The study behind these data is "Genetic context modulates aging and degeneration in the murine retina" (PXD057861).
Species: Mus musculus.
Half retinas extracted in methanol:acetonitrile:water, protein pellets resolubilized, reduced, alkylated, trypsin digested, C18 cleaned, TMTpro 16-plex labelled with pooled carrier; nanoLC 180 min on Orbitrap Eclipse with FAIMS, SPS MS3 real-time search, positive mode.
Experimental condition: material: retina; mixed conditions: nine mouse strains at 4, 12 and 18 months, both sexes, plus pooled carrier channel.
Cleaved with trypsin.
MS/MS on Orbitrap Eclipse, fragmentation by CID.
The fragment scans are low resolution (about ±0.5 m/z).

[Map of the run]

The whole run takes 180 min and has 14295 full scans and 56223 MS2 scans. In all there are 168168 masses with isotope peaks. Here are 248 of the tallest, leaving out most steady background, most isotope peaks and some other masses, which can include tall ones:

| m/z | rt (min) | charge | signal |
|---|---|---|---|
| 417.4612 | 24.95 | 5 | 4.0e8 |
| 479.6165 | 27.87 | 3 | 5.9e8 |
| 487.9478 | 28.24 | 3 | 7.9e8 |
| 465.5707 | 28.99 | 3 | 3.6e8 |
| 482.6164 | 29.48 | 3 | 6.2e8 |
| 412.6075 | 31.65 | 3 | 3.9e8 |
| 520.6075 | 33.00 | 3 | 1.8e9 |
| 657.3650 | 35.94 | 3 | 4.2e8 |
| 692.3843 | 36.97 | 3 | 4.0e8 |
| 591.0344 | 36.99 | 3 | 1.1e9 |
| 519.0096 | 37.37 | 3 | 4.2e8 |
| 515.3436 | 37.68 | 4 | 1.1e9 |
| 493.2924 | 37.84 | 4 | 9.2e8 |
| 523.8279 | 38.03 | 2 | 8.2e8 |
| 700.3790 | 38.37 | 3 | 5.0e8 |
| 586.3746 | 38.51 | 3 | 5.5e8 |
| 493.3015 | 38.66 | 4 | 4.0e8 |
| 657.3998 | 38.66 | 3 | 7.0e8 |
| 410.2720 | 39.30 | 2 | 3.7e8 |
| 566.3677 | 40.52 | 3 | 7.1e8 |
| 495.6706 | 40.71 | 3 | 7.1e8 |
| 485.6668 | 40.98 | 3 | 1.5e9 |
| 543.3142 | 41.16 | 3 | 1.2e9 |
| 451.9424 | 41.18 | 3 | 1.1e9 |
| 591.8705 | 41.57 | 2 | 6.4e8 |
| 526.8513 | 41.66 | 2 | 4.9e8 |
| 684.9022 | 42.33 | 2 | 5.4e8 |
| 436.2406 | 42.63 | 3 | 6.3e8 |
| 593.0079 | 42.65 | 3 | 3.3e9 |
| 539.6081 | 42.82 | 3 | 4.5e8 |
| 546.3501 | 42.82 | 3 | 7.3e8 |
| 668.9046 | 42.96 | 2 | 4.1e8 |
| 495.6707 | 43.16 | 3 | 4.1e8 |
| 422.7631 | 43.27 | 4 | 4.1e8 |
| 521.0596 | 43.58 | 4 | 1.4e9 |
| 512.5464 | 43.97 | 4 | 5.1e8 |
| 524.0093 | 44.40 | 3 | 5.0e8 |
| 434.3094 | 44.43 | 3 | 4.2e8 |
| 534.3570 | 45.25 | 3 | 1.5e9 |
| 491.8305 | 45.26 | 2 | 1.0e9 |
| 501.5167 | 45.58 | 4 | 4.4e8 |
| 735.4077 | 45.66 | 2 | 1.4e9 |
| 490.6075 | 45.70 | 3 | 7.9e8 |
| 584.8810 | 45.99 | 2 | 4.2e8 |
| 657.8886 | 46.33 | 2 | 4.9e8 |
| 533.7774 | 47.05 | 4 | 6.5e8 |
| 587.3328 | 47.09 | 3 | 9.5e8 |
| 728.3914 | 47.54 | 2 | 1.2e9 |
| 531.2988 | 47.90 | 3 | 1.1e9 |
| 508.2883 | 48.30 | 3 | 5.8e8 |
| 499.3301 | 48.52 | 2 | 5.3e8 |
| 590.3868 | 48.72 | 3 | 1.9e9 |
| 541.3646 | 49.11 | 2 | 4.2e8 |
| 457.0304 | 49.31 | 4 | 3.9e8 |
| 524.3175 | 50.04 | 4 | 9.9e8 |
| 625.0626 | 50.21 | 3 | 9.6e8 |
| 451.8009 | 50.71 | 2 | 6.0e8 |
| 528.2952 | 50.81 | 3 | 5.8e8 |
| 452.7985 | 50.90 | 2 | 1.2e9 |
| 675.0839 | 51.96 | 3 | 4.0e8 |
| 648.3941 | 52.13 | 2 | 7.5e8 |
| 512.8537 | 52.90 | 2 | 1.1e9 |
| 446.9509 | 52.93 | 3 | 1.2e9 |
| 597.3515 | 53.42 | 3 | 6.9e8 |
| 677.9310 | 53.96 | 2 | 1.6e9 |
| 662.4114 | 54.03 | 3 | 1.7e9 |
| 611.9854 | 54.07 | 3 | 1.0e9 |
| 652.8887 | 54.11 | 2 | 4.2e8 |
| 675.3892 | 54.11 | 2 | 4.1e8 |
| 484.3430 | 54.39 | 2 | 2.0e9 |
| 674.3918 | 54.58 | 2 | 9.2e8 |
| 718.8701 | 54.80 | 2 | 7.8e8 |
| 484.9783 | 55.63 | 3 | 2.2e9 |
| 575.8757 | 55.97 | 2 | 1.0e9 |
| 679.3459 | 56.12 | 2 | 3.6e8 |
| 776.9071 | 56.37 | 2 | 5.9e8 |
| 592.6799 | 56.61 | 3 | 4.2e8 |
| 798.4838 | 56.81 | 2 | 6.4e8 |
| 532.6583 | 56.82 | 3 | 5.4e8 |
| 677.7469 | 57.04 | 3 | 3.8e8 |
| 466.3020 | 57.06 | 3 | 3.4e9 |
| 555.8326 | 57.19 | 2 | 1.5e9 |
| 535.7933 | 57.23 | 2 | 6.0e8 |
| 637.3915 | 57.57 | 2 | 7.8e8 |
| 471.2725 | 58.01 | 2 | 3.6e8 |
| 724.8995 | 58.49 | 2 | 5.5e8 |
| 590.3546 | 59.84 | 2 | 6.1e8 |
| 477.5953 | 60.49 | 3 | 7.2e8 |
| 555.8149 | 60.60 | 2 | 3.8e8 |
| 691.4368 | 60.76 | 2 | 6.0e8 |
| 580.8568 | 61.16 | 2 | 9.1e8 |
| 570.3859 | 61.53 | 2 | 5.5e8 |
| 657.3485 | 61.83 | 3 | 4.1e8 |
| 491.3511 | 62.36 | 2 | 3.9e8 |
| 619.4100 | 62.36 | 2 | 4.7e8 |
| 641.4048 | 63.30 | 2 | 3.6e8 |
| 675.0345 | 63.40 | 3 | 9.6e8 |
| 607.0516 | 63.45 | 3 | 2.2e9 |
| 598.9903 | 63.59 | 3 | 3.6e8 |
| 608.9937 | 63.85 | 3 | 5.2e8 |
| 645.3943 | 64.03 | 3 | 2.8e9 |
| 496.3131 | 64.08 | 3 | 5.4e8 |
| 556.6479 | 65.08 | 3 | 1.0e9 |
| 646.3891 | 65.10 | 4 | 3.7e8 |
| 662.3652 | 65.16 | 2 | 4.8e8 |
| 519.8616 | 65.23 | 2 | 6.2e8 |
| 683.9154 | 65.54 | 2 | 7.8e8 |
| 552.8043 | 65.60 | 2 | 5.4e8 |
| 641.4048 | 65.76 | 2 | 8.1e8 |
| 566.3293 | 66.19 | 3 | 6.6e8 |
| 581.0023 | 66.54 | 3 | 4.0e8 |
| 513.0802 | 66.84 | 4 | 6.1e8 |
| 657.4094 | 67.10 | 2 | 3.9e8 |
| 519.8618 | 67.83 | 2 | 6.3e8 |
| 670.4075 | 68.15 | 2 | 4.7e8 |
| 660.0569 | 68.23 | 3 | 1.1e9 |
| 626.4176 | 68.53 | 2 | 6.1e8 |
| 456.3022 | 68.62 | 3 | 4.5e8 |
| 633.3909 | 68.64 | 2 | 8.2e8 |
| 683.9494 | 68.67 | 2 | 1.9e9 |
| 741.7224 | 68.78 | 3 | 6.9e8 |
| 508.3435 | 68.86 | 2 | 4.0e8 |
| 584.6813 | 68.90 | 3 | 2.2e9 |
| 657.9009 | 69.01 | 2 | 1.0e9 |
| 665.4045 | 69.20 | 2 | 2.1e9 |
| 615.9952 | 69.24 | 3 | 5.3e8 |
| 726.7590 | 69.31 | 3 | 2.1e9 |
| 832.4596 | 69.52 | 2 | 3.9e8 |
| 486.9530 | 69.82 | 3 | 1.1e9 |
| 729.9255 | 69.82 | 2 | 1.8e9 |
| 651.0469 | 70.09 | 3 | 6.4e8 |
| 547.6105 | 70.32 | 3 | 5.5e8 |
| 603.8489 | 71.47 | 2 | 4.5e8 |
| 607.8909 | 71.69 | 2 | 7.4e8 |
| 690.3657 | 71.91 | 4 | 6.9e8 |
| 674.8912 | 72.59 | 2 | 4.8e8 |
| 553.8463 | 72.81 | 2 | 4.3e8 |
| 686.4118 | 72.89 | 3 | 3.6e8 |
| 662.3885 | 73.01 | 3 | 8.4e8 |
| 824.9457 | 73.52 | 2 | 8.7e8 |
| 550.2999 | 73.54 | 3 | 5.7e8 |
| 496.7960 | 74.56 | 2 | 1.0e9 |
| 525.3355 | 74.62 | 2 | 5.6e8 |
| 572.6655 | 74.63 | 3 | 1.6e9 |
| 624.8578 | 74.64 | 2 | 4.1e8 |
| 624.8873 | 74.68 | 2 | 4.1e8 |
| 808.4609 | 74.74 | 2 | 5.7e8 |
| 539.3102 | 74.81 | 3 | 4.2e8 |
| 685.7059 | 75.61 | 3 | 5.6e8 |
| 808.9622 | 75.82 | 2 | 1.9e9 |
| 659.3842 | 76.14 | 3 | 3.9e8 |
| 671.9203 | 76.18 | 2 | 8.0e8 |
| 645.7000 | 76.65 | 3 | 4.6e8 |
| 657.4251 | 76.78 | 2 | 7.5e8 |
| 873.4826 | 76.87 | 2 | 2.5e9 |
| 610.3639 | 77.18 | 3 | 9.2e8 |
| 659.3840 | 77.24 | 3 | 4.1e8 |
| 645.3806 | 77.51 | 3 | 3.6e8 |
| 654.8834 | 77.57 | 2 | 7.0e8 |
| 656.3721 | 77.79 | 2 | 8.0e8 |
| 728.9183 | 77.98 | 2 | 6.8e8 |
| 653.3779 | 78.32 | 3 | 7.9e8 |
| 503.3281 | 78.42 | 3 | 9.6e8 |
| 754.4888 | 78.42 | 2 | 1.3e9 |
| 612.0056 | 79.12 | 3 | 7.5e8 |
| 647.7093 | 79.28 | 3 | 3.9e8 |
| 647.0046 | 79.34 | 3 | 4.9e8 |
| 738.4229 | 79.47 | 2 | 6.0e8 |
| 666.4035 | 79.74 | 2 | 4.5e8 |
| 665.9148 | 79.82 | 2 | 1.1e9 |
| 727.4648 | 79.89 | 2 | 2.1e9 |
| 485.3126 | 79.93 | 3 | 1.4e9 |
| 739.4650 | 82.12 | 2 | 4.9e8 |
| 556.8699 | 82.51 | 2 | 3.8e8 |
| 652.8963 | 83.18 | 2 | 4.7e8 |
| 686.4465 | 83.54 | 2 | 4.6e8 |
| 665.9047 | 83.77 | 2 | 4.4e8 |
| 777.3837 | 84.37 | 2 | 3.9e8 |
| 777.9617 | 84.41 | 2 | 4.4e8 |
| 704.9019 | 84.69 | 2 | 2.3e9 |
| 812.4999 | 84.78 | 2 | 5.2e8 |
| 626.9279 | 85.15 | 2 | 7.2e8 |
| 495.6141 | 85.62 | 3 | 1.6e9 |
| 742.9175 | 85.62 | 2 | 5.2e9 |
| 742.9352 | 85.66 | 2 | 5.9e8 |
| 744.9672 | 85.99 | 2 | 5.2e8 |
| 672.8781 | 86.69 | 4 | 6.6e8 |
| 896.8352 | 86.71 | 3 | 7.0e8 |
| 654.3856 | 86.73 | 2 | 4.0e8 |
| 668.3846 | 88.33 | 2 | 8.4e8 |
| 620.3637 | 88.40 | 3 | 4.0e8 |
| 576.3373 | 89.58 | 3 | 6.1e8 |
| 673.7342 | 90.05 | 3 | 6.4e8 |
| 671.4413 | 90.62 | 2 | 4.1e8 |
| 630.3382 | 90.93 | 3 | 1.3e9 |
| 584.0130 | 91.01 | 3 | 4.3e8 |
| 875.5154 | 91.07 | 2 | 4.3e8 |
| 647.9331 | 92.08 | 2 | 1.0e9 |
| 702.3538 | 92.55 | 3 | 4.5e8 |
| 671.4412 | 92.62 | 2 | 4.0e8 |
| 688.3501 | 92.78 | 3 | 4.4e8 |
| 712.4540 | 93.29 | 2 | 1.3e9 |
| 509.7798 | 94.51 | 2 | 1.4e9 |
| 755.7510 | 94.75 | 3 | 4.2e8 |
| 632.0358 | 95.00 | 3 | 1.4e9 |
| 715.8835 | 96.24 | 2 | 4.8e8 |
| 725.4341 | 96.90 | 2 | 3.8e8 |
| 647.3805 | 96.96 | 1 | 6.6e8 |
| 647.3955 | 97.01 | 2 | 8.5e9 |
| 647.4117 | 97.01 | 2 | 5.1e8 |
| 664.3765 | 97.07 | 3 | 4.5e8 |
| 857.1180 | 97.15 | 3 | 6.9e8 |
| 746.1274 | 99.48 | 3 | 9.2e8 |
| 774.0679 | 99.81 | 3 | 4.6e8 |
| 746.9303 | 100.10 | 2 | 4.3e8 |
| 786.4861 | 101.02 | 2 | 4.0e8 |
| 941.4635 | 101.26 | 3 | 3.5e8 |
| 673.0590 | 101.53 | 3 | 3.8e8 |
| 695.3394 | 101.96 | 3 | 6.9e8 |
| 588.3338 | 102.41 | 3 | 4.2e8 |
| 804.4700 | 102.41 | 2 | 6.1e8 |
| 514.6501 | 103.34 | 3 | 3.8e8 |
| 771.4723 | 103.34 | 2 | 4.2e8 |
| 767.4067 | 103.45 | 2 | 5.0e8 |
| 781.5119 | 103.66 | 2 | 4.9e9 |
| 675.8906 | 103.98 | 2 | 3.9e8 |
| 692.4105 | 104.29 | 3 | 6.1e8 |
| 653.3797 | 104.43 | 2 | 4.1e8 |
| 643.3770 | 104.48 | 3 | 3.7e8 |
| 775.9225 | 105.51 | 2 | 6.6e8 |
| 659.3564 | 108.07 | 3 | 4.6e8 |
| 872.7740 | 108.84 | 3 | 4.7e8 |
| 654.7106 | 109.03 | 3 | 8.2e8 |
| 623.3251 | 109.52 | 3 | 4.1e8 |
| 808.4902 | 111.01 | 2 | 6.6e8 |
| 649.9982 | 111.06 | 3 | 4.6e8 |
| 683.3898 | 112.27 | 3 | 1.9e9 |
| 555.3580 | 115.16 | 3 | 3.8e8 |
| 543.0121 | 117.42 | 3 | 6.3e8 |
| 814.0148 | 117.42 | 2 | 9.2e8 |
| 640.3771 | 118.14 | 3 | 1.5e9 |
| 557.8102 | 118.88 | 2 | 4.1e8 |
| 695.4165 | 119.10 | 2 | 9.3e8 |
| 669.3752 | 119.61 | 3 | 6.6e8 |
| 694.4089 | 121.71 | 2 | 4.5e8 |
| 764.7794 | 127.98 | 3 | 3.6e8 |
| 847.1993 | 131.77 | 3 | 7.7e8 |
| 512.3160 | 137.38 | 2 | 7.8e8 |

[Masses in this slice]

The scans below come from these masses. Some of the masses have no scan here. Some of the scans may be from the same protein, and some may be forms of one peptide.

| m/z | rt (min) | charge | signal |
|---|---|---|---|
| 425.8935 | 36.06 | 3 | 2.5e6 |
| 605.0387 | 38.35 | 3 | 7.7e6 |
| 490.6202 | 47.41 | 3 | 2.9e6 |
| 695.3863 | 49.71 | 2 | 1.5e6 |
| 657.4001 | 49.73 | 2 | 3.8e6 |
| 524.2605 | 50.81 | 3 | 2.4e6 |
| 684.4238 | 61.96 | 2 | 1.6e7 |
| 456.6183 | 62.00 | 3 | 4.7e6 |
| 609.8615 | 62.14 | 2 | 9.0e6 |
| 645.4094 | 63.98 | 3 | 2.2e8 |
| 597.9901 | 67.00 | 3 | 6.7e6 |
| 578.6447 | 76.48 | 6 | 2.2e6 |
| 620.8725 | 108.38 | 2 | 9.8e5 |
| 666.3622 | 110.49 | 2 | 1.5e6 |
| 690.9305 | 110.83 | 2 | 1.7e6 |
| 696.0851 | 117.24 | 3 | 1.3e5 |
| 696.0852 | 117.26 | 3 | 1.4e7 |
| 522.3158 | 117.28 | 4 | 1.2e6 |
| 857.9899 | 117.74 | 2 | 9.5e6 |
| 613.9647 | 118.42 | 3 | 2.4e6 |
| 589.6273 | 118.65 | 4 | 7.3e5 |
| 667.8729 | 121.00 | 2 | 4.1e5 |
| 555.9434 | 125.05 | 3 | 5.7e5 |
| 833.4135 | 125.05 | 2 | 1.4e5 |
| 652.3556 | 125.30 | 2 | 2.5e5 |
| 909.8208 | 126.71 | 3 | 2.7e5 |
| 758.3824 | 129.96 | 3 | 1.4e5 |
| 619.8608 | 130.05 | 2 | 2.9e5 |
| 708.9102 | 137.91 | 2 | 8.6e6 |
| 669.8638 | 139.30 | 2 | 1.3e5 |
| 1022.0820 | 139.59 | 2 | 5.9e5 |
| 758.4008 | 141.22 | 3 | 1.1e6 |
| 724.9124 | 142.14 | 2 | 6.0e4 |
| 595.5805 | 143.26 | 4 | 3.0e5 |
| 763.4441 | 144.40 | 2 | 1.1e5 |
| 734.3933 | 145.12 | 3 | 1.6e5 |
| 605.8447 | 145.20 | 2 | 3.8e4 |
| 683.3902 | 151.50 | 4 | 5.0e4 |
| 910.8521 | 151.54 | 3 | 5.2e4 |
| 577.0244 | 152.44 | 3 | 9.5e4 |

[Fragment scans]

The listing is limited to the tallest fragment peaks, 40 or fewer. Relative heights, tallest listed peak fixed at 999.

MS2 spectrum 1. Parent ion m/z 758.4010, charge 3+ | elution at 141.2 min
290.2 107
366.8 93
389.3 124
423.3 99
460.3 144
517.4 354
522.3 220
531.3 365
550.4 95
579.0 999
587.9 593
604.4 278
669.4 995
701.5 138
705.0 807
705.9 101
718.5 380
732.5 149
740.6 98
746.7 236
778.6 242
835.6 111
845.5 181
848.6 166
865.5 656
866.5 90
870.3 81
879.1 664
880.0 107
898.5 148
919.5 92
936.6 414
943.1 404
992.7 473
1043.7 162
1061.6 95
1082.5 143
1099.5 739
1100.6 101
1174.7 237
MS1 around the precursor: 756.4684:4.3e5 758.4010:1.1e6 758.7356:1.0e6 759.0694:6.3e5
Proposed peptide: [+304.2071]-QWLIDTLYAFNSGAVDR
Estimated confidence: firm
From: 26S proteasome non-ATPase regulatory subunit 13 (Psmd13, Q9WVJ2)
Assigned peaks:
b8(2+)	669.4
b9(2+)	705.0
y10	1099.5
b12(2+)	879.1
y8	865.5
b7(2+)	587.9
b15(2+)	992.7
y9	936.6
b14(2+)	943.1
y7	718.5
y5	517.4
y6	604.4
b10(2+)	778.6
b7	1174.7
b4	845.5
b6-H2O	1043.7
b3	732.5
b13-H2O(2+)	898.5
y4	460.3
y10-NH3	1082.5
y3	389.3
b11(2+)	835.6
y2	290.2
y10+i	1100.6
b4(2+)	423.3
y10(2+)	550.4
b6	1061.6
b3(2+)	366.8
y9-NH3	919.5
y8+i	866.5
b12-H2O(2+)	870.3

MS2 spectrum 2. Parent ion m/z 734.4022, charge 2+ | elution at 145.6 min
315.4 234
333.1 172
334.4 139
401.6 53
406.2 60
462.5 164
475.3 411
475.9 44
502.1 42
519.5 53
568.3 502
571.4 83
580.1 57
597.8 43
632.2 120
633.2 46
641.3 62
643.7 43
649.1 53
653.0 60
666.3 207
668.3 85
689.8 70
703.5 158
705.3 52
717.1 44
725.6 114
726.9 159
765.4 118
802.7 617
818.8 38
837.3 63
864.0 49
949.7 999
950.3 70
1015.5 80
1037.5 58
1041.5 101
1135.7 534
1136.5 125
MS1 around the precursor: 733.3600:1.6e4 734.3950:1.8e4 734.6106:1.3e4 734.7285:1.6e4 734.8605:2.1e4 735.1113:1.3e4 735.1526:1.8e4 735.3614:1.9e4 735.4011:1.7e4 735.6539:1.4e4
Proposed peptide: [+304.2071]-TPTVVFWQW
Estimated confidence: firm
From: Sideroflexin-3 (Sfxn3, Q91V61)
Assigned peaks:
b6	949.7
b5	802.7
b7	1135.7
a2	475.3
y2-H2O	315.4
y4	666.3
y2	333.1
b4	703.5
y5	765.4
p-H2O(2+)	725.6
b1	406.2
y3	519.5
y3-NH3	502.1

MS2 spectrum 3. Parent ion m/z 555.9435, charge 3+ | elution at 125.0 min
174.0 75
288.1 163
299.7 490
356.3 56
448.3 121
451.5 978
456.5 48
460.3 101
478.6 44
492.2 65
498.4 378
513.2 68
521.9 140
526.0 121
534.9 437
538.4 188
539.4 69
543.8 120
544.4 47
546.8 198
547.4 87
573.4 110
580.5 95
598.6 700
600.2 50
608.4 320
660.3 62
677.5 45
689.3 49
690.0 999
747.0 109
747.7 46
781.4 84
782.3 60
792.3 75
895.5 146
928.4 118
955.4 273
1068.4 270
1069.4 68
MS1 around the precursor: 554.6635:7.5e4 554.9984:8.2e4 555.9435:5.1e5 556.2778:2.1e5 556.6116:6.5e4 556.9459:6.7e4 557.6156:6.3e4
Proposed peptide: [+42.0106]-MNPEYDYLFK[+304.2071]
Estimated confidence: firm
From: Ras-related protein Rab-1A (Rab1a, P62821) (or a close relative)
Assigned peaks:
y8(2+)	690.0
y1	451.5
y2(2+)	299.7
b8(2+)	534.9
b9(2+)	608.4
b7	955.4
b8	1068.4
b2	288.1
b8-H2O(2+)	526.0
y9(2+)	747.0
b1	174.0
b6	792.3
b8+i	1069.4
b5-NH3	660.3
y3(2+)	356.3

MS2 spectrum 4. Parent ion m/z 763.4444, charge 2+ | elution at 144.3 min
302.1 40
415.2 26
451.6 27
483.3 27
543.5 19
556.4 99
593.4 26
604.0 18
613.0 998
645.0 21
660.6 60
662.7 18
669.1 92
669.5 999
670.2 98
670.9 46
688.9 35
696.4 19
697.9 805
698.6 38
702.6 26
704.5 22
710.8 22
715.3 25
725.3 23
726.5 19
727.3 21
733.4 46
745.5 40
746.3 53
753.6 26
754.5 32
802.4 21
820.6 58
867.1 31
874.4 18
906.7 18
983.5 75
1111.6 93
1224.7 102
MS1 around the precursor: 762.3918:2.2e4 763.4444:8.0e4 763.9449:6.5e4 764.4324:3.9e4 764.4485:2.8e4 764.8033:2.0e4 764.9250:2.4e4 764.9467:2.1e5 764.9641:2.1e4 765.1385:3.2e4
Proposed peptide: [+304.2071]-VESLSYQLLGL
Estimated confidence: good
From: Lamin-B2 (Lmnb2, P21619)
Assigned peaks:
b8	1224.7
b7	1111.6
b6	983.5
b5	820.6
b4	733.4
y3	302.1
p-H2O(2+)	754.5
y4	415.2
b4-H2O	715.3
b5-H2O	802.4

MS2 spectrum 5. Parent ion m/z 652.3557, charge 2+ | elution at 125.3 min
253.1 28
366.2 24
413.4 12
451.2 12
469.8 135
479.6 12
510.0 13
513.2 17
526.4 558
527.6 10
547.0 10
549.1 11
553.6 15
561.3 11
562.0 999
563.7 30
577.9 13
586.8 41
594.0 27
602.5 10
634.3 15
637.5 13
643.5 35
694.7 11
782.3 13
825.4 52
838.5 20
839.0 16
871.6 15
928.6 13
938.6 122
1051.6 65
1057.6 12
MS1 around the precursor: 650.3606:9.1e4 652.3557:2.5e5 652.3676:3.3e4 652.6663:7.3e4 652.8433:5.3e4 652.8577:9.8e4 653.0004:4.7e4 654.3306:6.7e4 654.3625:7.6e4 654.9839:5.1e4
Proposed peptide: [+304.2071]-QFGGMLLAY
Estimated confidence: firm
From: Calcium uptake protein 1, mitochondrial (Micu1, Q8VCX5)
Assigned peaks:
b6	938.6
b7	1051.6
b5	825.4
p-H2O(2+)	643.5
y2	253.1
y3	366.2

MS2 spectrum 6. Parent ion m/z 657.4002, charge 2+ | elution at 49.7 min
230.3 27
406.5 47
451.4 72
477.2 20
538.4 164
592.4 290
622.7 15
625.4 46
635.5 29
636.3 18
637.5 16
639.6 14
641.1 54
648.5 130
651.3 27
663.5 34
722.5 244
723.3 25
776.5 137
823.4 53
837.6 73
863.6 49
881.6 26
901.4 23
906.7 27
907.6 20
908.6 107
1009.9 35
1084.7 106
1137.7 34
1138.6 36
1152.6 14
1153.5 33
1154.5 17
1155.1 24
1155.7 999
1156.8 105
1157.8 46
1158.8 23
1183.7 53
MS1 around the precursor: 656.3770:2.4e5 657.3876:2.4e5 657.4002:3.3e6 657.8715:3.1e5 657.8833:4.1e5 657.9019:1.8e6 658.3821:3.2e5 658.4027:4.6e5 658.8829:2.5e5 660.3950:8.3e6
Proposed peptide: [+304.2071]-TADAISK[+304.2071]
Estimated confidence: firm
From: Receptor expression-enhancing protein (Reep5, G3X8R0)
Assigned peaks:
b3	592.4
y4	722.5
y2	538.4
b5	776.5
p-H2O(2+)	648.5
y6	908.6
y5	837.6
y1	451.4
b6	863.6
b1	406.5
b4	663.5
a4	635.5
y4+i	723.3

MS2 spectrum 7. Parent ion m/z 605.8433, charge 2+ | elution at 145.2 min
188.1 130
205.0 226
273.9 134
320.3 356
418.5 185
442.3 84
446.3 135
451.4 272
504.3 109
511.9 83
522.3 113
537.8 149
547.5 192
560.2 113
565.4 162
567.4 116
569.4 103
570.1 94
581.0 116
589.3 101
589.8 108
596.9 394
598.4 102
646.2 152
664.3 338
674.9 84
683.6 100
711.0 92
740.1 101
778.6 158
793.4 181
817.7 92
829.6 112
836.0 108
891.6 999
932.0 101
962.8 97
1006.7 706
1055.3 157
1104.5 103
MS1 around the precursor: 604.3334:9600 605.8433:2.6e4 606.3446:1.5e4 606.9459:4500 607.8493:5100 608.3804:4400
Proposed peptide: [+304.2071]-LFVGGLDW
Estimated confidence: firm
From: DAZ-associated protein 1 (Dazap1, Q9JII5)
Assigned peaks:
b6	891.6
b7	1006.7
p-H2O(2+)	596.9
y2	320.3
b3	664.3
y1	205.0
b2-H2O or y5	547.5
b1	418.5
y7	793.4
b2	565.4
b5	778.6
y6	646.2

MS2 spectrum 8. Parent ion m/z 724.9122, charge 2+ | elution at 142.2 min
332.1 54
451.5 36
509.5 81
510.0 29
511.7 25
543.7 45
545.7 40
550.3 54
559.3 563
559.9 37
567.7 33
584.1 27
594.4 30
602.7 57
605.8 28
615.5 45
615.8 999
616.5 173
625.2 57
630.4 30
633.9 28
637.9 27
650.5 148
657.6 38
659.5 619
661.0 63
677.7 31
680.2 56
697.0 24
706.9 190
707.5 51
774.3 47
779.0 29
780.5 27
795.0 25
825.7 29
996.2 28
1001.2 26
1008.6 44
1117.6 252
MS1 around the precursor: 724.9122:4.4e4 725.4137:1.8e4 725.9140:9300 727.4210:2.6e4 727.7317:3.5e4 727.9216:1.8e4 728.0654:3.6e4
Proposed peptide: [+304.2071]-NEILDEVISL
Estimated confidence: fair
From: Dynamin-like GTPase OPA1, mitochondrial (Opa1, P58281), if the peptide is right
Assigned peaks:
b7	1117.6
y3	332.1
b4	774.3
b6-NH3	1001.2

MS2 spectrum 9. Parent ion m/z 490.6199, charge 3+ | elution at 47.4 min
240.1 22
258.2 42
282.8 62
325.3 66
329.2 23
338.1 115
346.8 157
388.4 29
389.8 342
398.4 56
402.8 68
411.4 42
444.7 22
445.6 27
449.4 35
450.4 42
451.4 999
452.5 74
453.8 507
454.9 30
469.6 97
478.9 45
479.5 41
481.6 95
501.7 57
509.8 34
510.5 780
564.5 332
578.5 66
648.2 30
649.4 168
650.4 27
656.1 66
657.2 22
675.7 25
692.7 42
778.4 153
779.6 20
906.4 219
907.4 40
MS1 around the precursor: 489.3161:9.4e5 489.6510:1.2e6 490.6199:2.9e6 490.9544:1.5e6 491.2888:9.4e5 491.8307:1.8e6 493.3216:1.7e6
Proposed peptide: [+304.2071]-EQTDQLK[+304.2071]
Estimated confidence: tentative
Other possibilities: [+304.2071]-EESAGQLK[+304.2071] [speculative]
The fragments do not clearly separate these candidates.
Assigned peaks under the best match:
y1	451.4
b6(2+)	510.5
b5(2+)	453.8
b4(2+)	389.8
y2	564.5
b5	906.4
y3(2+)	346.8
b4	778.4
y1+i	452.5
y2(2+)	282.8
y3	692.7
b5+i	907.4
b4+i	779.6

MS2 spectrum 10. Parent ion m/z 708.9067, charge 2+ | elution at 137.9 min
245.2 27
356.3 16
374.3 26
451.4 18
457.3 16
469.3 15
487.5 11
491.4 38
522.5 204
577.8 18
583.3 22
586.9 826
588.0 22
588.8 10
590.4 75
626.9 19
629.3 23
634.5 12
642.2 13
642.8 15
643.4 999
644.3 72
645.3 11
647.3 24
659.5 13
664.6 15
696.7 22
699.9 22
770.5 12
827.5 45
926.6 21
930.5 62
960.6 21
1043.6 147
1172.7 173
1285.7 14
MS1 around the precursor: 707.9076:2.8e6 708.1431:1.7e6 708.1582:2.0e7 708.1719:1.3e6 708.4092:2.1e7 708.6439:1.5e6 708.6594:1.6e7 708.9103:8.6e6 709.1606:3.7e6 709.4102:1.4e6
Proposed peptide: [+304.2071]-WVGGPEIELI
Estimated confidence: firm
From: T-complex protein 1 subunit epsilon (Cct5, P80316)
Assigned peaks:
b8	1172.7
b7	1043.6
b2	590.4
b6	930.5
y8	827.5
b1	491.4
y2	245.2
y3	374.3
b3	647.3
b3-H2O	629.3
p-H2O(2+)	699.9
y9	926.6

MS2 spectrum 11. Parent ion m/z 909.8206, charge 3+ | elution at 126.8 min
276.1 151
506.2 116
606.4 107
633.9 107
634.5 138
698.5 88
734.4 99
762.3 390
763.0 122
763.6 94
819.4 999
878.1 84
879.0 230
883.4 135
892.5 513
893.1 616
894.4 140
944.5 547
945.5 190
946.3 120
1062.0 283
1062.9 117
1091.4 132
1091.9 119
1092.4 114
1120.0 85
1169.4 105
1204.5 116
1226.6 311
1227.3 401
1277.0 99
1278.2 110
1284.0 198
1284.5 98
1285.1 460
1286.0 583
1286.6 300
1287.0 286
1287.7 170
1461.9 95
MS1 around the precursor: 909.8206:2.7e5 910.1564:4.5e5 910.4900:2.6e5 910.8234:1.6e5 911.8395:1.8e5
Proposed peptide: [+304.2071]-WDK[+304.2071]VEEQLFPLIDDDTR
Estimated confidence: firm
From: RNA polymerase II subunit A C-terminal domain phosphatase (Ctdp1, Q7TSG2)
Assigned peaks:
b8(2+)	819.4
y8	944.5
b9(2+)	892.5
b7(2+)	762.3
b15(2+)	1226.6
y15(2+)	1062.0
y8+i	945.5
y2	276.1
b9-H2O(2+)	883.4
y9	1091.4
y4	506.2
y10	1204.5
b2	606.4
b5(2+)	633.9
b14(2+)	1169.4
y6	734.4
y12	1461.9
b6(2+)	698.5

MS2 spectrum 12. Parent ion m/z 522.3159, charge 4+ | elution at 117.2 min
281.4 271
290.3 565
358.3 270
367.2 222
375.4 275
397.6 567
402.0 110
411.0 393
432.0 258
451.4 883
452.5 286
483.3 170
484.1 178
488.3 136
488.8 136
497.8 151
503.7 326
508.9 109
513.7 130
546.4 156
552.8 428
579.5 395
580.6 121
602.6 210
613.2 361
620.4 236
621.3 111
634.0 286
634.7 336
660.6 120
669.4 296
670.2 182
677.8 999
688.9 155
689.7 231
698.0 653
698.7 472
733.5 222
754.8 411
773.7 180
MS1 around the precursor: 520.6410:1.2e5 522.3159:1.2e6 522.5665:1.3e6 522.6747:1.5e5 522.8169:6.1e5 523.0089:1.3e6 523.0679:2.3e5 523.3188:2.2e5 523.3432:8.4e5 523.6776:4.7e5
Proposed peptide: [+304.2071]-VESLSYQLLGLQK[+304.2071]
Estimated confidence: firm
From: Lamin-B2 (Lmnb2, P21619)
Assigned peaks:
y9(2+)	677.8
y1	451.4
b10(2+)	698.0
y2(2+)	290.3
y7(2+)	552.8
b11(2+)	754.8
y2	579.5
b8(2+)	613.2
b9(2+)	669.4
y8(2+)	634.0
y1+i	452.5
y4(2+)	375.4
y5(2+)	432.0
b3	620.4
b4	733.5
b6-H2O(2+)	483.3
y6(2+)	488.3
y2+i	580.6
b9-H2O(2+)	660.6
b3+i	621.3

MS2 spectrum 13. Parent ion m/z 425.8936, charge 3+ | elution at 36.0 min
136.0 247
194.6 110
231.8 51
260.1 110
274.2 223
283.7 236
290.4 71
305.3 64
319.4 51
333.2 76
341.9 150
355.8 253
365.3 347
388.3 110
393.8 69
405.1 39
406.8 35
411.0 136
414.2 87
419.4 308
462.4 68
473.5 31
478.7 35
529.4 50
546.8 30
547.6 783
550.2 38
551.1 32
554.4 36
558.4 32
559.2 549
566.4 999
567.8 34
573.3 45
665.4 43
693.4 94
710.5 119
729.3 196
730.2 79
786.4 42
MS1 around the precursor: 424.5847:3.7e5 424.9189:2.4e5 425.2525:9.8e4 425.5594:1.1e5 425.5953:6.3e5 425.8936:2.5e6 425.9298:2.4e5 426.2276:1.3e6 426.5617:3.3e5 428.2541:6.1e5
Proposed peptide: [+304.2071]-NFYVTGDR
Estimated confidence: good
From: Acyl-coenzyme A synthetase ACSM4, mitochondrial (Acsm4, Q80W40)
Assigned peaks:
b2	566.4
y5	547.6
b3(2+)	365.3
b1	419.4
y6(2+)	355.8
Imm-Y	136.0
y5(2+)	274.2
b3	729.3
y6	710.5
y6-NH3	693.4
b3+i	730.2
y2	290.4
y5-H2O	529.4

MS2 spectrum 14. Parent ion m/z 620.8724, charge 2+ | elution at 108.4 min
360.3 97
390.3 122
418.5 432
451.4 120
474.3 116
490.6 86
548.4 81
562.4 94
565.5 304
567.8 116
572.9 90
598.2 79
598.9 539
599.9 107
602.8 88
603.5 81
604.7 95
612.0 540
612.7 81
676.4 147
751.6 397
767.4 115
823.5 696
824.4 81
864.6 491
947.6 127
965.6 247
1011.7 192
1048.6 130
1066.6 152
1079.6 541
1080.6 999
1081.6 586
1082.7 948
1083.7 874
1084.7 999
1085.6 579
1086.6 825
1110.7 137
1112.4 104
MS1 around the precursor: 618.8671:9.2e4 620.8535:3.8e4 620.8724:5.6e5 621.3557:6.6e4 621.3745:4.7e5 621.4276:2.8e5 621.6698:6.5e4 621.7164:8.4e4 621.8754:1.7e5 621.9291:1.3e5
Proposed peptide: [+304.2071]-IFWLTTR
Estimated confidence: firm
From: LLGL scribble cell polarity complex component 2 (Llgl2, Q3TJ91)
Assigned peaks:
y6	823.5
p-H2O(2+)	612.0
b4	864.6
b1	418.5
b3	751.6
b2	565.5
b5	965.6
b6	1066.6
y5	676.4
b5-H2O	947.6
a1	390.3
y3-NH3	360.3
y6+i	824.4
b2-NH3	548.4

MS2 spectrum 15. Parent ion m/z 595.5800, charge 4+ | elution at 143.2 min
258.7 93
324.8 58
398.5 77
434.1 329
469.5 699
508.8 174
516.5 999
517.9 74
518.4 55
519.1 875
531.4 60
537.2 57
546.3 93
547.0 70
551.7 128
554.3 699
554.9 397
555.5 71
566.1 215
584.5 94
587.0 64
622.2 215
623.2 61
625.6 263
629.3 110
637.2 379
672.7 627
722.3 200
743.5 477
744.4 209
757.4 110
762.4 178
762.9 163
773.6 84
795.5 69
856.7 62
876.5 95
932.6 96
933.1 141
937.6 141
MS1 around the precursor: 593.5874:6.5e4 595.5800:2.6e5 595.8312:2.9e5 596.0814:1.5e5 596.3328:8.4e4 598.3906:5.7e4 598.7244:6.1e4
Proposed peptide: [+304.2071]-FVPFAAVAAANC[+57.0215]INIPLMR
Estimated confidence: firm
From: Sideroflexin-3 (Sfxn3, Q91V61) (or a close relative)
Assigned peaks:
y4	516.5
b7(2+)	519.1
b6(2+)	469.5
y12(2+)	672.7
y6	743.5
y11(2+)	637.2
b5(2+)	434.1
b10(2+)	625.6
y9(2+)	566.1
y6+i	744.4
y13(2+)	722.3
b12(2+)	762.4
b6	937.6
y14(2+)	757.4
y5	629.3
b15(2+)	932.6
y4(2+)	258.7
b4(2+)	398.5
b4	795.5
y7	856.7
b3(2+)	324.8

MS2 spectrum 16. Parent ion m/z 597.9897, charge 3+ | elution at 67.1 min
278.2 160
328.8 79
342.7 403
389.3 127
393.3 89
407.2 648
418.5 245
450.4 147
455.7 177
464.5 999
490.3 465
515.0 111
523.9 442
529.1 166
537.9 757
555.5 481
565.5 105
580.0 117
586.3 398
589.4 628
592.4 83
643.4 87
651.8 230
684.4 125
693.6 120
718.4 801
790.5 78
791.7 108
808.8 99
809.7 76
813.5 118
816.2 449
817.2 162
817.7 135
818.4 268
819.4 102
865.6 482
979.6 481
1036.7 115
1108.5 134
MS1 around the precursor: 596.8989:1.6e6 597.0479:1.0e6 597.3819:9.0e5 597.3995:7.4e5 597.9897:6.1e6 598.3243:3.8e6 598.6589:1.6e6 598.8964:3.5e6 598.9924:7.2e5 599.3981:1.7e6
Proposed peptide: [+304.2071]-LHEENFEVTTLR
Estimated confidence: firm
From: CCA tRNA nucleotidyltransferase 1, mitochondrial (Trnt1, Q8K1J6)
Assigned peaks:
b5(2+)	464.5
y6	718.4
b6(2+)	537.9
b4(2+)	407.2
y5	589.4
y7	865.6
y8	979.6
y4	490.3
b3(2+)	342.7
b8(2+)	651.8
b6-H2O(2+)	529.1
b2(2+)	278.2
y9	1108.5
y3	389.3
b3	684.4
b9-H2O(2+)	693.6
b4	813.5
p-H2O(3+)	592.4

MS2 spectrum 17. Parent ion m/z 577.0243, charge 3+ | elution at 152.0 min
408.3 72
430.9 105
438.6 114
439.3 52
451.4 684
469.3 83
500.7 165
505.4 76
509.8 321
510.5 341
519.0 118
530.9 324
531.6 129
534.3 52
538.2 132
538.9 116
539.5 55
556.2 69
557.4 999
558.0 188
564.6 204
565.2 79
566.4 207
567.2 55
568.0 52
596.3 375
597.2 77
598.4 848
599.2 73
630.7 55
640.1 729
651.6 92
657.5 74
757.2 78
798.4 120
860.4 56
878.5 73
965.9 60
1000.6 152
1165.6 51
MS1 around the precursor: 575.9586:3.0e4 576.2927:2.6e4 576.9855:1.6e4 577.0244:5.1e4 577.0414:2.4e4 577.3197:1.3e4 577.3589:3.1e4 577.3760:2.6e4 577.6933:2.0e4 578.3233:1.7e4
Proposed peptide: [+304.2071]-PMTLLASLFK[+304.2071]
Estimated confidence: firm
From: CCA tRNA nucleotidyltransferase 1, mitochondrial (Trnt1, Q8K1J6)
Assigned peaks:
b8-H2O(2+)	557.4
y2	598.4
b9(2+)	640.1
y1	451.4
b7(2+)	509.8
b8(2+)	566.4
b7-H2O(2+)	500.7
b7-H2O	1000.6
y4	798.4
b5(2+)	430.9
a2	505.4
b5	860.4
y7-H2O(2+)	539.5

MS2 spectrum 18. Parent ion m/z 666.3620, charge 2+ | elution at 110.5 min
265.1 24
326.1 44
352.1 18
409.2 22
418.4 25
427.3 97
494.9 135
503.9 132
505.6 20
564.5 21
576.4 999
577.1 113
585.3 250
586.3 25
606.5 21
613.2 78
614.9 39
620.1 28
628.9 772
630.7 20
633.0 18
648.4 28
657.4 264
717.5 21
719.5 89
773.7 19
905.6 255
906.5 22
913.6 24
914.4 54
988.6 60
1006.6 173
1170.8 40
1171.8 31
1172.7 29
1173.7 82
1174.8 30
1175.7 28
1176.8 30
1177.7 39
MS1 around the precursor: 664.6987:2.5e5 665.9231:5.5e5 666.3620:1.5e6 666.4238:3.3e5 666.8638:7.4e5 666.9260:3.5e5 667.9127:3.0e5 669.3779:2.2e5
Proposed peptide: [+304.2071]-TVTLWTYSG
Estimated confidence: firm
From: WD repeat-containing protein 47 (Wdr47, Q8CGF6)
Assigned peaks:
p-H2O(2+)	657.4
b5	905.6
b6	1006.6
y4	427.3
b4	719.5
y5	613.2
b6-H2O	988.6
y3	326.1
y4-H2O	409.2
b5+i	906.5
b3	606.5

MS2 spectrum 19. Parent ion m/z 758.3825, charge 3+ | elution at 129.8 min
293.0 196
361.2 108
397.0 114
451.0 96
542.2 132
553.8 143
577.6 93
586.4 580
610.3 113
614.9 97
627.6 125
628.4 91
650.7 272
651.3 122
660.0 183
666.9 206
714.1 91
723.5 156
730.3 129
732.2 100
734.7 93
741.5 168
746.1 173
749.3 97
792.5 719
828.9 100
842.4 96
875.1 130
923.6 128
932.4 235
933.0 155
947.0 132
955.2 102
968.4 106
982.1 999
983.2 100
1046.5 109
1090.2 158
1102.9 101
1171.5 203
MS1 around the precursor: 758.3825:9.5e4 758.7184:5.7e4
Proposed peptide: [+304.2071]-VGEMAPPNAYTVTDLVEY
Estimated confidence: tentative
From: Dolichyl-diphosphooligosaccharide--protein glycosyltransferase 48 kDa subunit (Ddost, O54734), if the peptide is right
Assigned peaks:
b16(2+)	982.1
b5	792.5
b9(2+)	586.4
b15(2+)	932.4
b9	1171.5
y2-H2O	293.0
b15-H2O(2+)	923.6
b17(2+)	1046.5
b7-H2O	968.4

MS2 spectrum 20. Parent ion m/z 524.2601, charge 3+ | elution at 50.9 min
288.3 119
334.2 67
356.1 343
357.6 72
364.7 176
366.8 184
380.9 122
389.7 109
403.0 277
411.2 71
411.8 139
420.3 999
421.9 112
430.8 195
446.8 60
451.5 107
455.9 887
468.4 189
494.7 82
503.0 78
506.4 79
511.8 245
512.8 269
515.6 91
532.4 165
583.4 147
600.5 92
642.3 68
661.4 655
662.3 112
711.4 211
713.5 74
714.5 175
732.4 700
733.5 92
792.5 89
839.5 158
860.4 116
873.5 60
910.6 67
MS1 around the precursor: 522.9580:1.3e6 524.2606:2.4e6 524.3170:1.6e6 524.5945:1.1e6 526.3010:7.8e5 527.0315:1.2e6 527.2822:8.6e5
Proposed peptide: [+304.2071]-YDQQAEEDLR
Estimated confidence: firm
From: Calponin-3 (Cnn3, Q9DAW9)
Assigned peaks:
b4(2+)	420.3
b5(2+)	455.9
y6	732.4
y5	661.4
b3	711.4
y7(2+)	430.8
b1	468.4
y6(2+)	366.8
y4	532.4
b4	839.5
b2	583.4
y2	288.3
y7	860.4
y7-H2O(2+)	421.9
y5+i	662.3
y6+i	733.5
y8(2+)	494.7
b8(2+)	642.3
b5	910.6
b5-H2O(2+)	446.8

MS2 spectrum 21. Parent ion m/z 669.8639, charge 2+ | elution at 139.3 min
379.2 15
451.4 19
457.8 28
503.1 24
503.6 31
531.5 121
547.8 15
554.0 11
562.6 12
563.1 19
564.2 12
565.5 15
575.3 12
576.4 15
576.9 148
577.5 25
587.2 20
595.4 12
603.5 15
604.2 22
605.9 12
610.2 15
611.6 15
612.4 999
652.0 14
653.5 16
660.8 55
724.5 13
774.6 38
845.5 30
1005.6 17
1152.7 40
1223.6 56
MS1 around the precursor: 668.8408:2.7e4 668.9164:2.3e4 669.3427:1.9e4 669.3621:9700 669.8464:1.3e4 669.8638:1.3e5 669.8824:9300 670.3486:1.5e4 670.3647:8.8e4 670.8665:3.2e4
Proposed peptide: [+304.2071]-VWAIAC[+57.0215]FAP
Estimated confidence: good
From: Protein argonaute-2 (Ago2, Q8CJG0) (or a close relative)
Assigned peaks:
b7(2+)	576.9
b8	1223.6
p-H2O(2+)	660.8
b7	1152.7
b4	774.6
b5	845.5
b6	1005.6

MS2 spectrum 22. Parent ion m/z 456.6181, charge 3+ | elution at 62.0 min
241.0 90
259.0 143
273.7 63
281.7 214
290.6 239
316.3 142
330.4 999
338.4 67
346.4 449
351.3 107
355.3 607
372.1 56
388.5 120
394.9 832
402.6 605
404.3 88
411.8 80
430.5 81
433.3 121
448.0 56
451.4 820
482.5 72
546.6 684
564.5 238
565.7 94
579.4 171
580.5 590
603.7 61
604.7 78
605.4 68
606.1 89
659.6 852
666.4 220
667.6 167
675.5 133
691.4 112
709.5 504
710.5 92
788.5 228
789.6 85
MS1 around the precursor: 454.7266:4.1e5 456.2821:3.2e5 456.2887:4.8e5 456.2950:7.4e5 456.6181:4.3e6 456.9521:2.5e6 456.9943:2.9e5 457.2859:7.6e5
Proposed peptide: [+304.2071]-AGIIEEK[+304.2071]
Estimated confidence: good
Other possibilities: [+304.2071]-IAGLEEK[+304.2071] [speculative]
The fragments do not clearly separate these candidates.
From: Nesprin-2 (Syne2, Q6ZWQ0)
Assigned peaks under the best match:
b4(2+)	330.4
b4	659.6
b5(2+)	394.9
y1	451.4
b3	546.6
y3(2+)	355.3
y2	580.5
y3	709.5
b5	788.5
b2 or y1-H2O	433.3
y3-H2O	691.4
y3+i	710.5
b5+i	789.6
y4(2+)	411.8

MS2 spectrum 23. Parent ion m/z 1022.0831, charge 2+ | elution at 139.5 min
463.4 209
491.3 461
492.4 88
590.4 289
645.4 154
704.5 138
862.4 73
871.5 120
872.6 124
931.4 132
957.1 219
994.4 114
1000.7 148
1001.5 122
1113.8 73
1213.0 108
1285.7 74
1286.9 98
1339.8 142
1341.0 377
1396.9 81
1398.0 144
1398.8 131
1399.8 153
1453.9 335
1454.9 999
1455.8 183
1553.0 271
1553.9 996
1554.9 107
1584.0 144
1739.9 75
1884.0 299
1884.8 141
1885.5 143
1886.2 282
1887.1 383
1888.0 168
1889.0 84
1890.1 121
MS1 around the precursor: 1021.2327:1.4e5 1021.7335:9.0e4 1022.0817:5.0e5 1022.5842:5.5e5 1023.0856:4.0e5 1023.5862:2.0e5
Relative to scan 10, this peptide measures about 626.35 Da heavier. Recurring here: that scan's b1 and b2. Shifted by that mass: scan 10's y2 to 871.5 (y9 here), y3 to 1000.7 (y10 here), y8 to 1453.9 (y15 here), y9 to 1553.0 (y16 here).
Proposed peptide: [+304.2071]-WVGGPEIELIAIATGGR
Estimated confidence: firm
From: T-complex protein 1 subunit epsilon (Cct5, P80316)
Assigned peaks:
b1	491.3
y15	1453.9
b2	590.4
y16	1553.0
a1	463.4
y7	645.4
y10	1000.7
y13	1339.8
b4	704.5
y9	871.5
b1+i	492.4
y14	1396.9
b9	1285.7
y11	1113.8

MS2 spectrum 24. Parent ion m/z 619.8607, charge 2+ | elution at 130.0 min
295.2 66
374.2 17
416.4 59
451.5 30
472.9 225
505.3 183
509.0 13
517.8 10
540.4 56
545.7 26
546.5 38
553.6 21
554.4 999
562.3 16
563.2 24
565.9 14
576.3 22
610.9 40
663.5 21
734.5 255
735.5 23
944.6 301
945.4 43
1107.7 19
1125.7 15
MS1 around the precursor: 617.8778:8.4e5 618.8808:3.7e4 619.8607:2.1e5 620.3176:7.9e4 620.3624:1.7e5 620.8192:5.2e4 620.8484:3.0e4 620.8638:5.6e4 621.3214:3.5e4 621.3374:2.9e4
Proposed peptide: [+304.2071]-LMNAPLYL
Estimated confidence: firm
From: Amino acid transporter heavy chain SLC3A2 (Slc3a2, P10852)
Assigned peaks:
b6	944.6
b4	734.5
y4	505.3
y2	295.2
p-H2O(2+)	610.9
b4+i	735.5
y5	576.3
b3	663.5
b7	1107.7

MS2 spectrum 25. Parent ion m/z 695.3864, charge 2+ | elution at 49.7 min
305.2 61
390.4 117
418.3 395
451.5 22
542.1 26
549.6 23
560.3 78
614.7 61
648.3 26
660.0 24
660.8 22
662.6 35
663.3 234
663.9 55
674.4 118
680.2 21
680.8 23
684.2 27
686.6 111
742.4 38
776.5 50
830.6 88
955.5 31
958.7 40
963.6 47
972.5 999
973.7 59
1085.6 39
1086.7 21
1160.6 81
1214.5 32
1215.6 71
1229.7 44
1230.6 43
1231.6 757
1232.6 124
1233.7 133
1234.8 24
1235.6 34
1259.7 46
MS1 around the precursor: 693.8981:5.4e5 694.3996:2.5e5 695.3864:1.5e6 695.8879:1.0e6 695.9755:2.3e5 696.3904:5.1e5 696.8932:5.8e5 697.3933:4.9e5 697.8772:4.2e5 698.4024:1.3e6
Proposed peptide: [+304.2071]-LPVSEQQER
Estimated confidence: firm
From: 26S proteasome non-ATPase regulatory subunit 13 (Psmd13, Q9WVJ2)
Assigned peaks:
y8	972.5
b1	418.3
a1	390.4
p-H2O(2+)	686.6
b5	830.6
y4	560.3
b8	1215.6
b3	614.7
y8+i	973.7
y6	776.5
b6	958.7
y8-NH3	955.5

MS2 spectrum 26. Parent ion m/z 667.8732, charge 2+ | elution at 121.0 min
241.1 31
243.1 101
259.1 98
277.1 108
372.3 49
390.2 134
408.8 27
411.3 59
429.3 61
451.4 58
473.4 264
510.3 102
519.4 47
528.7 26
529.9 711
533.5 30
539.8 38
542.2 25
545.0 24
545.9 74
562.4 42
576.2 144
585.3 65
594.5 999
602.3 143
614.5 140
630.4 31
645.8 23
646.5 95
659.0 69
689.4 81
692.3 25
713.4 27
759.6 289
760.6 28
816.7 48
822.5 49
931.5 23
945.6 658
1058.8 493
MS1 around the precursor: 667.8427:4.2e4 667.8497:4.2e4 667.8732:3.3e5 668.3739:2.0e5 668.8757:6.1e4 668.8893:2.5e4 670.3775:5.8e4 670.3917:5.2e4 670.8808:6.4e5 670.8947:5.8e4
Proposed peptide: [+304.2071]-VELLGELEE
Estimated confidence: firm
From: Phosphoserine phosphatase (Psph, Q99LS3)
Assigned peaks:
b6	945.6
b7	1058.8
b4	759.6
y5	576.2
y3	390.2
y2	277.1
y2-H2O	259.1
b3	646.5
y6	689.4
p-H2O(2+)	659.0
y3-H2O	372.3
b5	816.7
y4	519.4
b2	533.5
b4+i	760.6
y8	931.5

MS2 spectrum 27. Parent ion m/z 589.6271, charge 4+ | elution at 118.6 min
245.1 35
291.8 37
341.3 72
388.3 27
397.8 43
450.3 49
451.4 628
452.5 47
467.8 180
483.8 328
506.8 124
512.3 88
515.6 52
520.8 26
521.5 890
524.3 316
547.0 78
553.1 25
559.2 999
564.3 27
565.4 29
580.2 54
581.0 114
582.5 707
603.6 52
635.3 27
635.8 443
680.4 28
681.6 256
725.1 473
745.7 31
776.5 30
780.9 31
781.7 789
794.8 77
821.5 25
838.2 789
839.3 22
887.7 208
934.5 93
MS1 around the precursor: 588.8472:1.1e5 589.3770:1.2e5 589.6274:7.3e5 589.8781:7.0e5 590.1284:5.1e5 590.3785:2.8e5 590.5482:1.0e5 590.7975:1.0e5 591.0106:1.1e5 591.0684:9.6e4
Proposed peptide: [+304.2071]-K[+304.2071]ELIINEILVMK[+304.2071]
Estimated confidence: firm
From: Serine/threonine-protein kinase PAK 2 (Pak2, Q8CIN4)
Assigned peaks:
b9(2+)	838.2
b8(2+)	781.7
y2	582.5
y1	451.4
b7(2+)	725.1
y3	681.6
b10(2+)	887.7
b4(2+)	547.0
b5(2+)	603.6
y1+i	452.5
y2(2+)	291.8
y10(2+)	745.7
y4-H2O	776.5
y2-NH3	565.4

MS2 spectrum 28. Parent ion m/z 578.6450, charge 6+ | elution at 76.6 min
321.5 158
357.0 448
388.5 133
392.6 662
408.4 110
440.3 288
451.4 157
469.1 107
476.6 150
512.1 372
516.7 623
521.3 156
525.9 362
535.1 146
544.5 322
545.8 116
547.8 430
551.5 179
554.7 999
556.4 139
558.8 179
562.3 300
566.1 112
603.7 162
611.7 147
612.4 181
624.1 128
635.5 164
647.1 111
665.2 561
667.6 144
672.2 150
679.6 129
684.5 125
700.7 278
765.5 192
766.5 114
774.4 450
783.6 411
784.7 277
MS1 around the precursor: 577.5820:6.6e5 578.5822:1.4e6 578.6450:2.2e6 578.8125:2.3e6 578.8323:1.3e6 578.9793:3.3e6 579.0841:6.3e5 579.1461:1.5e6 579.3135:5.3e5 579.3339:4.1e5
Proposed peptide: [+304.2071]-APAPAAPAAAEPQAEAPAAAASSEQSVAVK[+304.2071]E
Estimated confidence: tentative
From: Brain acid soluble protein 1 (Basp1, Q91XV3), if the peptide is right
Assigned peaks:
b6	783.6
b3	544.5
y2-H2O	562.3
b6-H2O	765.5
y3	679.6
y10(2+) or a5	684.5
b6-H2O+i	766.5

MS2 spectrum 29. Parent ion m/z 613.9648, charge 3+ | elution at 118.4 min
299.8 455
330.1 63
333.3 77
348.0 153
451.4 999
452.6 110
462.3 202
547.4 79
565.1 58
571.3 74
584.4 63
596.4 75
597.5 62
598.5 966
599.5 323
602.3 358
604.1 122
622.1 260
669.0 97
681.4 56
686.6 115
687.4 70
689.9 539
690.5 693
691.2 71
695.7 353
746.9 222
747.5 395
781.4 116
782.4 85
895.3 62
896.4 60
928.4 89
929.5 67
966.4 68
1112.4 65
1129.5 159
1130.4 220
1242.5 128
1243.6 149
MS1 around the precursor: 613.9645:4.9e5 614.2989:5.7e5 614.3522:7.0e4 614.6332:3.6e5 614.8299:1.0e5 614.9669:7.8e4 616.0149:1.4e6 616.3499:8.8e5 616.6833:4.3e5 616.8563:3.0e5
Compared with scan 3, this peptide measures about 174.06 Da heavier. Recurring here: scan 3's y1, y2(2+), y8(2+) and y9(2+). Moved by the same mass: that scan's b1 to 348.0 (b3 here), b2 to 462.3 (b4 here), b6 to 966.4 (b8 here), b7 to 1129.5 (b9 here), b8 to 1242.5 (b10 here).
Proposed peptide: [+42.0106]-SSMNPEYDYLFK[+304.2071]
Estimated confidence: firm
From: Ras-related protein Rab-1A (Rab1a, P62821)
Assigned peaks:
y1	451.4
y2	598.5
y8(2+)	689.9
y2(2+)	299.8
b11(2+)	695.7
y2+i	599.5
b10(2+)	622.1
y9(2+)	746.9
b4	462.3
b9	1129.5
b3	348.0
b10	1242.5
b11-H2O(2+)	686.6
y1+i	452.6
b8	966.4
b9-NH3	1112.4
b3-H2O	330.1

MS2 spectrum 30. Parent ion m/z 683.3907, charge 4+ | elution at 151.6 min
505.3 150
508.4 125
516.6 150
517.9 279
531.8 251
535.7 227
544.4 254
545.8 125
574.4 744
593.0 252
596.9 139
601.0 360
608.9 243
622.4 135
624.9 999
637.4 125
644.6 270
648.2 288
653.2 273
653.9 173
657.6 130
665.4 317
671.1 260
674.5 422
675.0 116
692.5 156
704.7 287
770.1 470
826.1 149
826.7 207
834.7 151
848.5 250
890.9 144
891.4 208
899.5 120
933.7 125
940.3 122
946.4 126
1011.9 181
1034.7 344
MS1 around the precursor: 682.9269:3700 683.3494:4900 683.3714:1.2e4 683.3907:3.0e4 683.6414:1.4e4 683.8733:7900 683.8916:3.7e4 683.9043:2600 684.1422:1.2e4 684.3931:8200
Proposed peptide: [+304.2071]-TVTDLVEYSIIIEQLSNGK[+304.2071]
Estimated confidence: good
From: Dolichyl-diphosphooligosaccharide--protein glycosyltransferase 48 kDa subunit (Ddost, O54734)
Assigned peaks:
b11(2+)	770.1
b12(2+)	826.7
b15(2+)	1011.9
y9(2+)	653.9
b2	505.3
y3	622.4
y2	508.4
y13(2+)	899.5

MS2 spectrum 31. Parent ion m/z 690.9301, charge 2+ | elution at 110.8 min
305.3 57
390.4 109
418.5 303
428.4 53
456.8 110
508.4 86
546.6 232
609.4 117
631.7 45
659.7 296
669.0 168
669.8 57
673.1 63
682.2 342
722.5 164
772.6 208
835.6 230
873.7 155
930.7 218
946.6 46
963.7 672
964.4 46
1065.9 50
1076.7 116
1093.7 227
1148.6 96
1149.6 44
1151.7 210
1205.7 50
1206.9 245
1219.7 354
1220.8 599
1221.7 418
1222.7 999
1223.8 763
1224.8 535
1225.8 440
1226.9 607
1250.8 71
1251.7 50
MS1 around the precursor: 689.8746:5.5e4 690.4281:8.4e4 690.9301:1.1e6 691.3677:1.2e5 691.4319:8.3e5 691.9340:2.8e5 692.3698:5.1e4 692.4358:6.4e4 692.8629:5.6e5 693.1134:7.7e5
Proposed peptide: [+304.2071]-LQILTGYLR
Estimated confidence: firm
From: G patch domain-containing protein 11 (Gpatch11, Q3UFS4)
Assigned peaks:
y8	963.7
p-H2O(2+)	682.2
b1 or y7(2+)	418.5
b3	659.7
b8	1206.9
b2	546.6
y7	835.6
b7	1093.7
b6	930.7
b4	772.6
y6	722.5
b5	873.7
y5	609.4
b7-NH3	1076.7
a1	390.4
y4	508.4
y5(2+)	305.3
a7	1065.9
y8-NH3	946.6
a3	631.7

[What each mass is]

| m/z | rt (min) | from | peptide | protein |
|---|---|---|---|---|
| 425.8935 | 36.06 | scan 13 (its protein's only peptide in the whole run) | [+304.2071]-NFYVTGDR | Acsm4 (rests on one peptide) |
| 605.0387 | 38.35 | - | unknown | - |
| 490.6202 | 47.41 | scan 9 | [+304.2071]-EQTDQLK[+304.2071] (uncertain) | - |
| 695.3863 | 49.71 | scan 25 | [+304.2071]-LPVSEQQER | Psmd13 |
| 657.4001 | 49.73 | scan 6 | [+304.2071]-TADAISK[+304.2071] | Reep5 |
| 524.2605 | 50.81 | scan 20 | [+304.2071]-YDQQAEEDLR | Cnn3 |
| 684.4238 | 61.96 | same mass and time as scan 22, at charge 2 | [+304.2071]-AGIIEEK[+304.2071] | Syne2 |
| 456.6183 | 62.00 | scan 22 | [+304.2071]-AGIIEEK[+304.2071] | Syne2 |
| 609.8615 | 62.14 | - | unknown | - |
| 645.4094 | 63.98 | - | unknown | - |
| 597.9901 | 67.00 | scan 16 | [+304.2071]-LHEENFEVTTLR | Trnt1 |
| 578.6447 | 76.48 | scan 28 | [+304.2071]-APAPAAPAAAEPQAEAPAAAASSEQSVAVK[+304.2071]E (uncertain) | Basp1, if the peptide is right |
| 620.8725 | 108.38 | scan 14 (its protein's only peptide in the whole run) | [+304.2071]-IFWLTTR | Llgl2 (rests on one peptide) |
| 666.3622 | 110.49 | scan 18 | [+304.2071]-TVTLWTYSG | Wdr47 |
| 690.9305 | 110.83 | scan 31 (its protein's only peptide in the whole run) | [+304.2071]-LQILTGYLR | Gpatch11 (rests on one peptide) |
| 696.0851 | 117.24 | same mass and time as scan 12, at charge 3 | [+304.2071]-VESLSYQLLGLQK[+304.2071] | Lmnb2 |
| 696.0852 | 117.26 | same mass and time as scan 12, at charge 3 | [+304.2071]-VESLSYQLLGLQK[+304.2071] | Lmnb2 |
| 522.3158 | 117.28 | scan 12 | [+304.2071]-VESLSYQLLGLQK[+304.2071] | Lmnb2 |
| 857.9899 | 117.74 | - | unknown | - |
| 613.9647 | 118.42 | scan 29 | [+42.0106]-SSMNPEYDYLFK[+304.2071] | Rab1a |
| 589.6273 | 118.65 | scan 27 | [+304.2071]-K[+304.2071]ELIINEILVMK[+304.2071] | Pak2 |
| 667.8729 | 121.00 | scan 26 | [+304.2071]-VELLGELEE | Psph |
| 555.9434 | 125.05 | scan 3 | [+42.0106]-MNPEYDYLFK[+304.2071] | Rab1a (or a close relative) |
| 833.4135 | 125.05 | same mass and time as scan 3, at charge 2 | [+42.0106]-MNPEYDYLFK[+304.2071] | Rab1a (or a close relative) |
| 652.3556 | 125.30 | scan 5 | [+304.2071]-QFGGMLLAY | Micu1 |
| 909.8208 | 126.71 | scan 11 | [+304.2071]-WDK[+304.2071]VEEQLFPLIDDDTR | Ctdp1 |
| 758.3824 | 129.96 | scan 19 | [+304.2071]-VGEMAPPNAYTVTDLVEY (uncertain) | Ddost, if the peptide is right |
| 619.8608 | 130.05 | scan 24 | [+304.2071]-LMNAPLYL | Slc3a2 |
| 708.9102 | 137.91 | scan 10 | [+304.2071]-WVGGPEIELI | Cct5 |
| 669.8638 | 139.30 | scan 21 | [+304.2071]-VWAIAC[+57.0215]FAP | Ago2 (or a close relative) |
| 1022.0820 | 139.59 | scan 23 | [+304.2071]-WVGGPEIELIAIATGGR | Cct5 |
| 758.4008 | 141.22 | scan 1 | [+304.2071]-QWLIDTLYAFNSGAVDR | Psmd13 |
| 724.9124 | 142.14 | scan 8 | [+304.2071]-NEILDEVISL (uncertain) | Opa1, if the peptide is right |
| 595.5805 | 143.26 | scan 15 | [+304.2071]-FVPFAAVAAANC[+57.0215]INIPLMR | Sfxn3 (or a close relative) |
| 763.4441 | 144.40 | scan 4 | [+304.2071]-VESLSYQLLGL | Lmnb2 |
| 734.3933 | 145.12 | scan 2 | [+304.2071]-TPTVVFWQW | Sfxn3 |
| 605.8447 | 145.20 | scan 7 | [+304.2071]-LFVGGLDW | Dazap1 |
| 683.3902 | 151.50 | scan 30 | [+304.2071]-TVTDLVEYSIIIEQLSNGK[+304.2071] | Ddost |
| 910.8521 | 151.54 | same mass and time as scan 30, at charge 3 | [+304.2071]-TVTDLVEYSIIIEQLSNGK[+304.2071] | Ddost |
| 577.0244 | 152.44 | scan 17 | [+304.2071]-PMTLLASLFK[+304.2071] | Trnt1 |

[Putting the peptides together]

- Scans 1 and 25: 2 peptides of 26S proteasome non-ATPase regulatory subunit 13 (Psmd13, Q9WVJ2). These scans cover residues 188-196 and 231-247 of its 376 residues.
- Scans 2 and 15: 2 peptides of Sideroflexin-3 (Sfxn3, Q91V61). These scans cover residues 113-121 and 178-196 of its 321 residues. 1 of the peptides could also come from a close relative.
- Scans 3 and 29: 2 peptides of Ras-related protein Rab-1A (Rab1a, P62821). These scans cover residues 2-13 of its 205 residues. 1 of the peptides could also come from a close relative.
- Scans 4 and 12: 2 peptides of Lamin-B2 (Lmnb2, P21619). These scans cover residues 292-304 of its 596 residues.
- Scans 10 and 23: 2 peptides of T-complex protein 1 subunit epsilon (Cct5, P80316). These scans cover residues 324-340 of its 541 residues.
- Scans 16 and 17: 2 peptides of CCA tRNA nucleotidyltransferase 1, mitochondrial (Trnt1, Q8K1J6). These scans cover residues 115-126 and 292-301 of its 434 residues.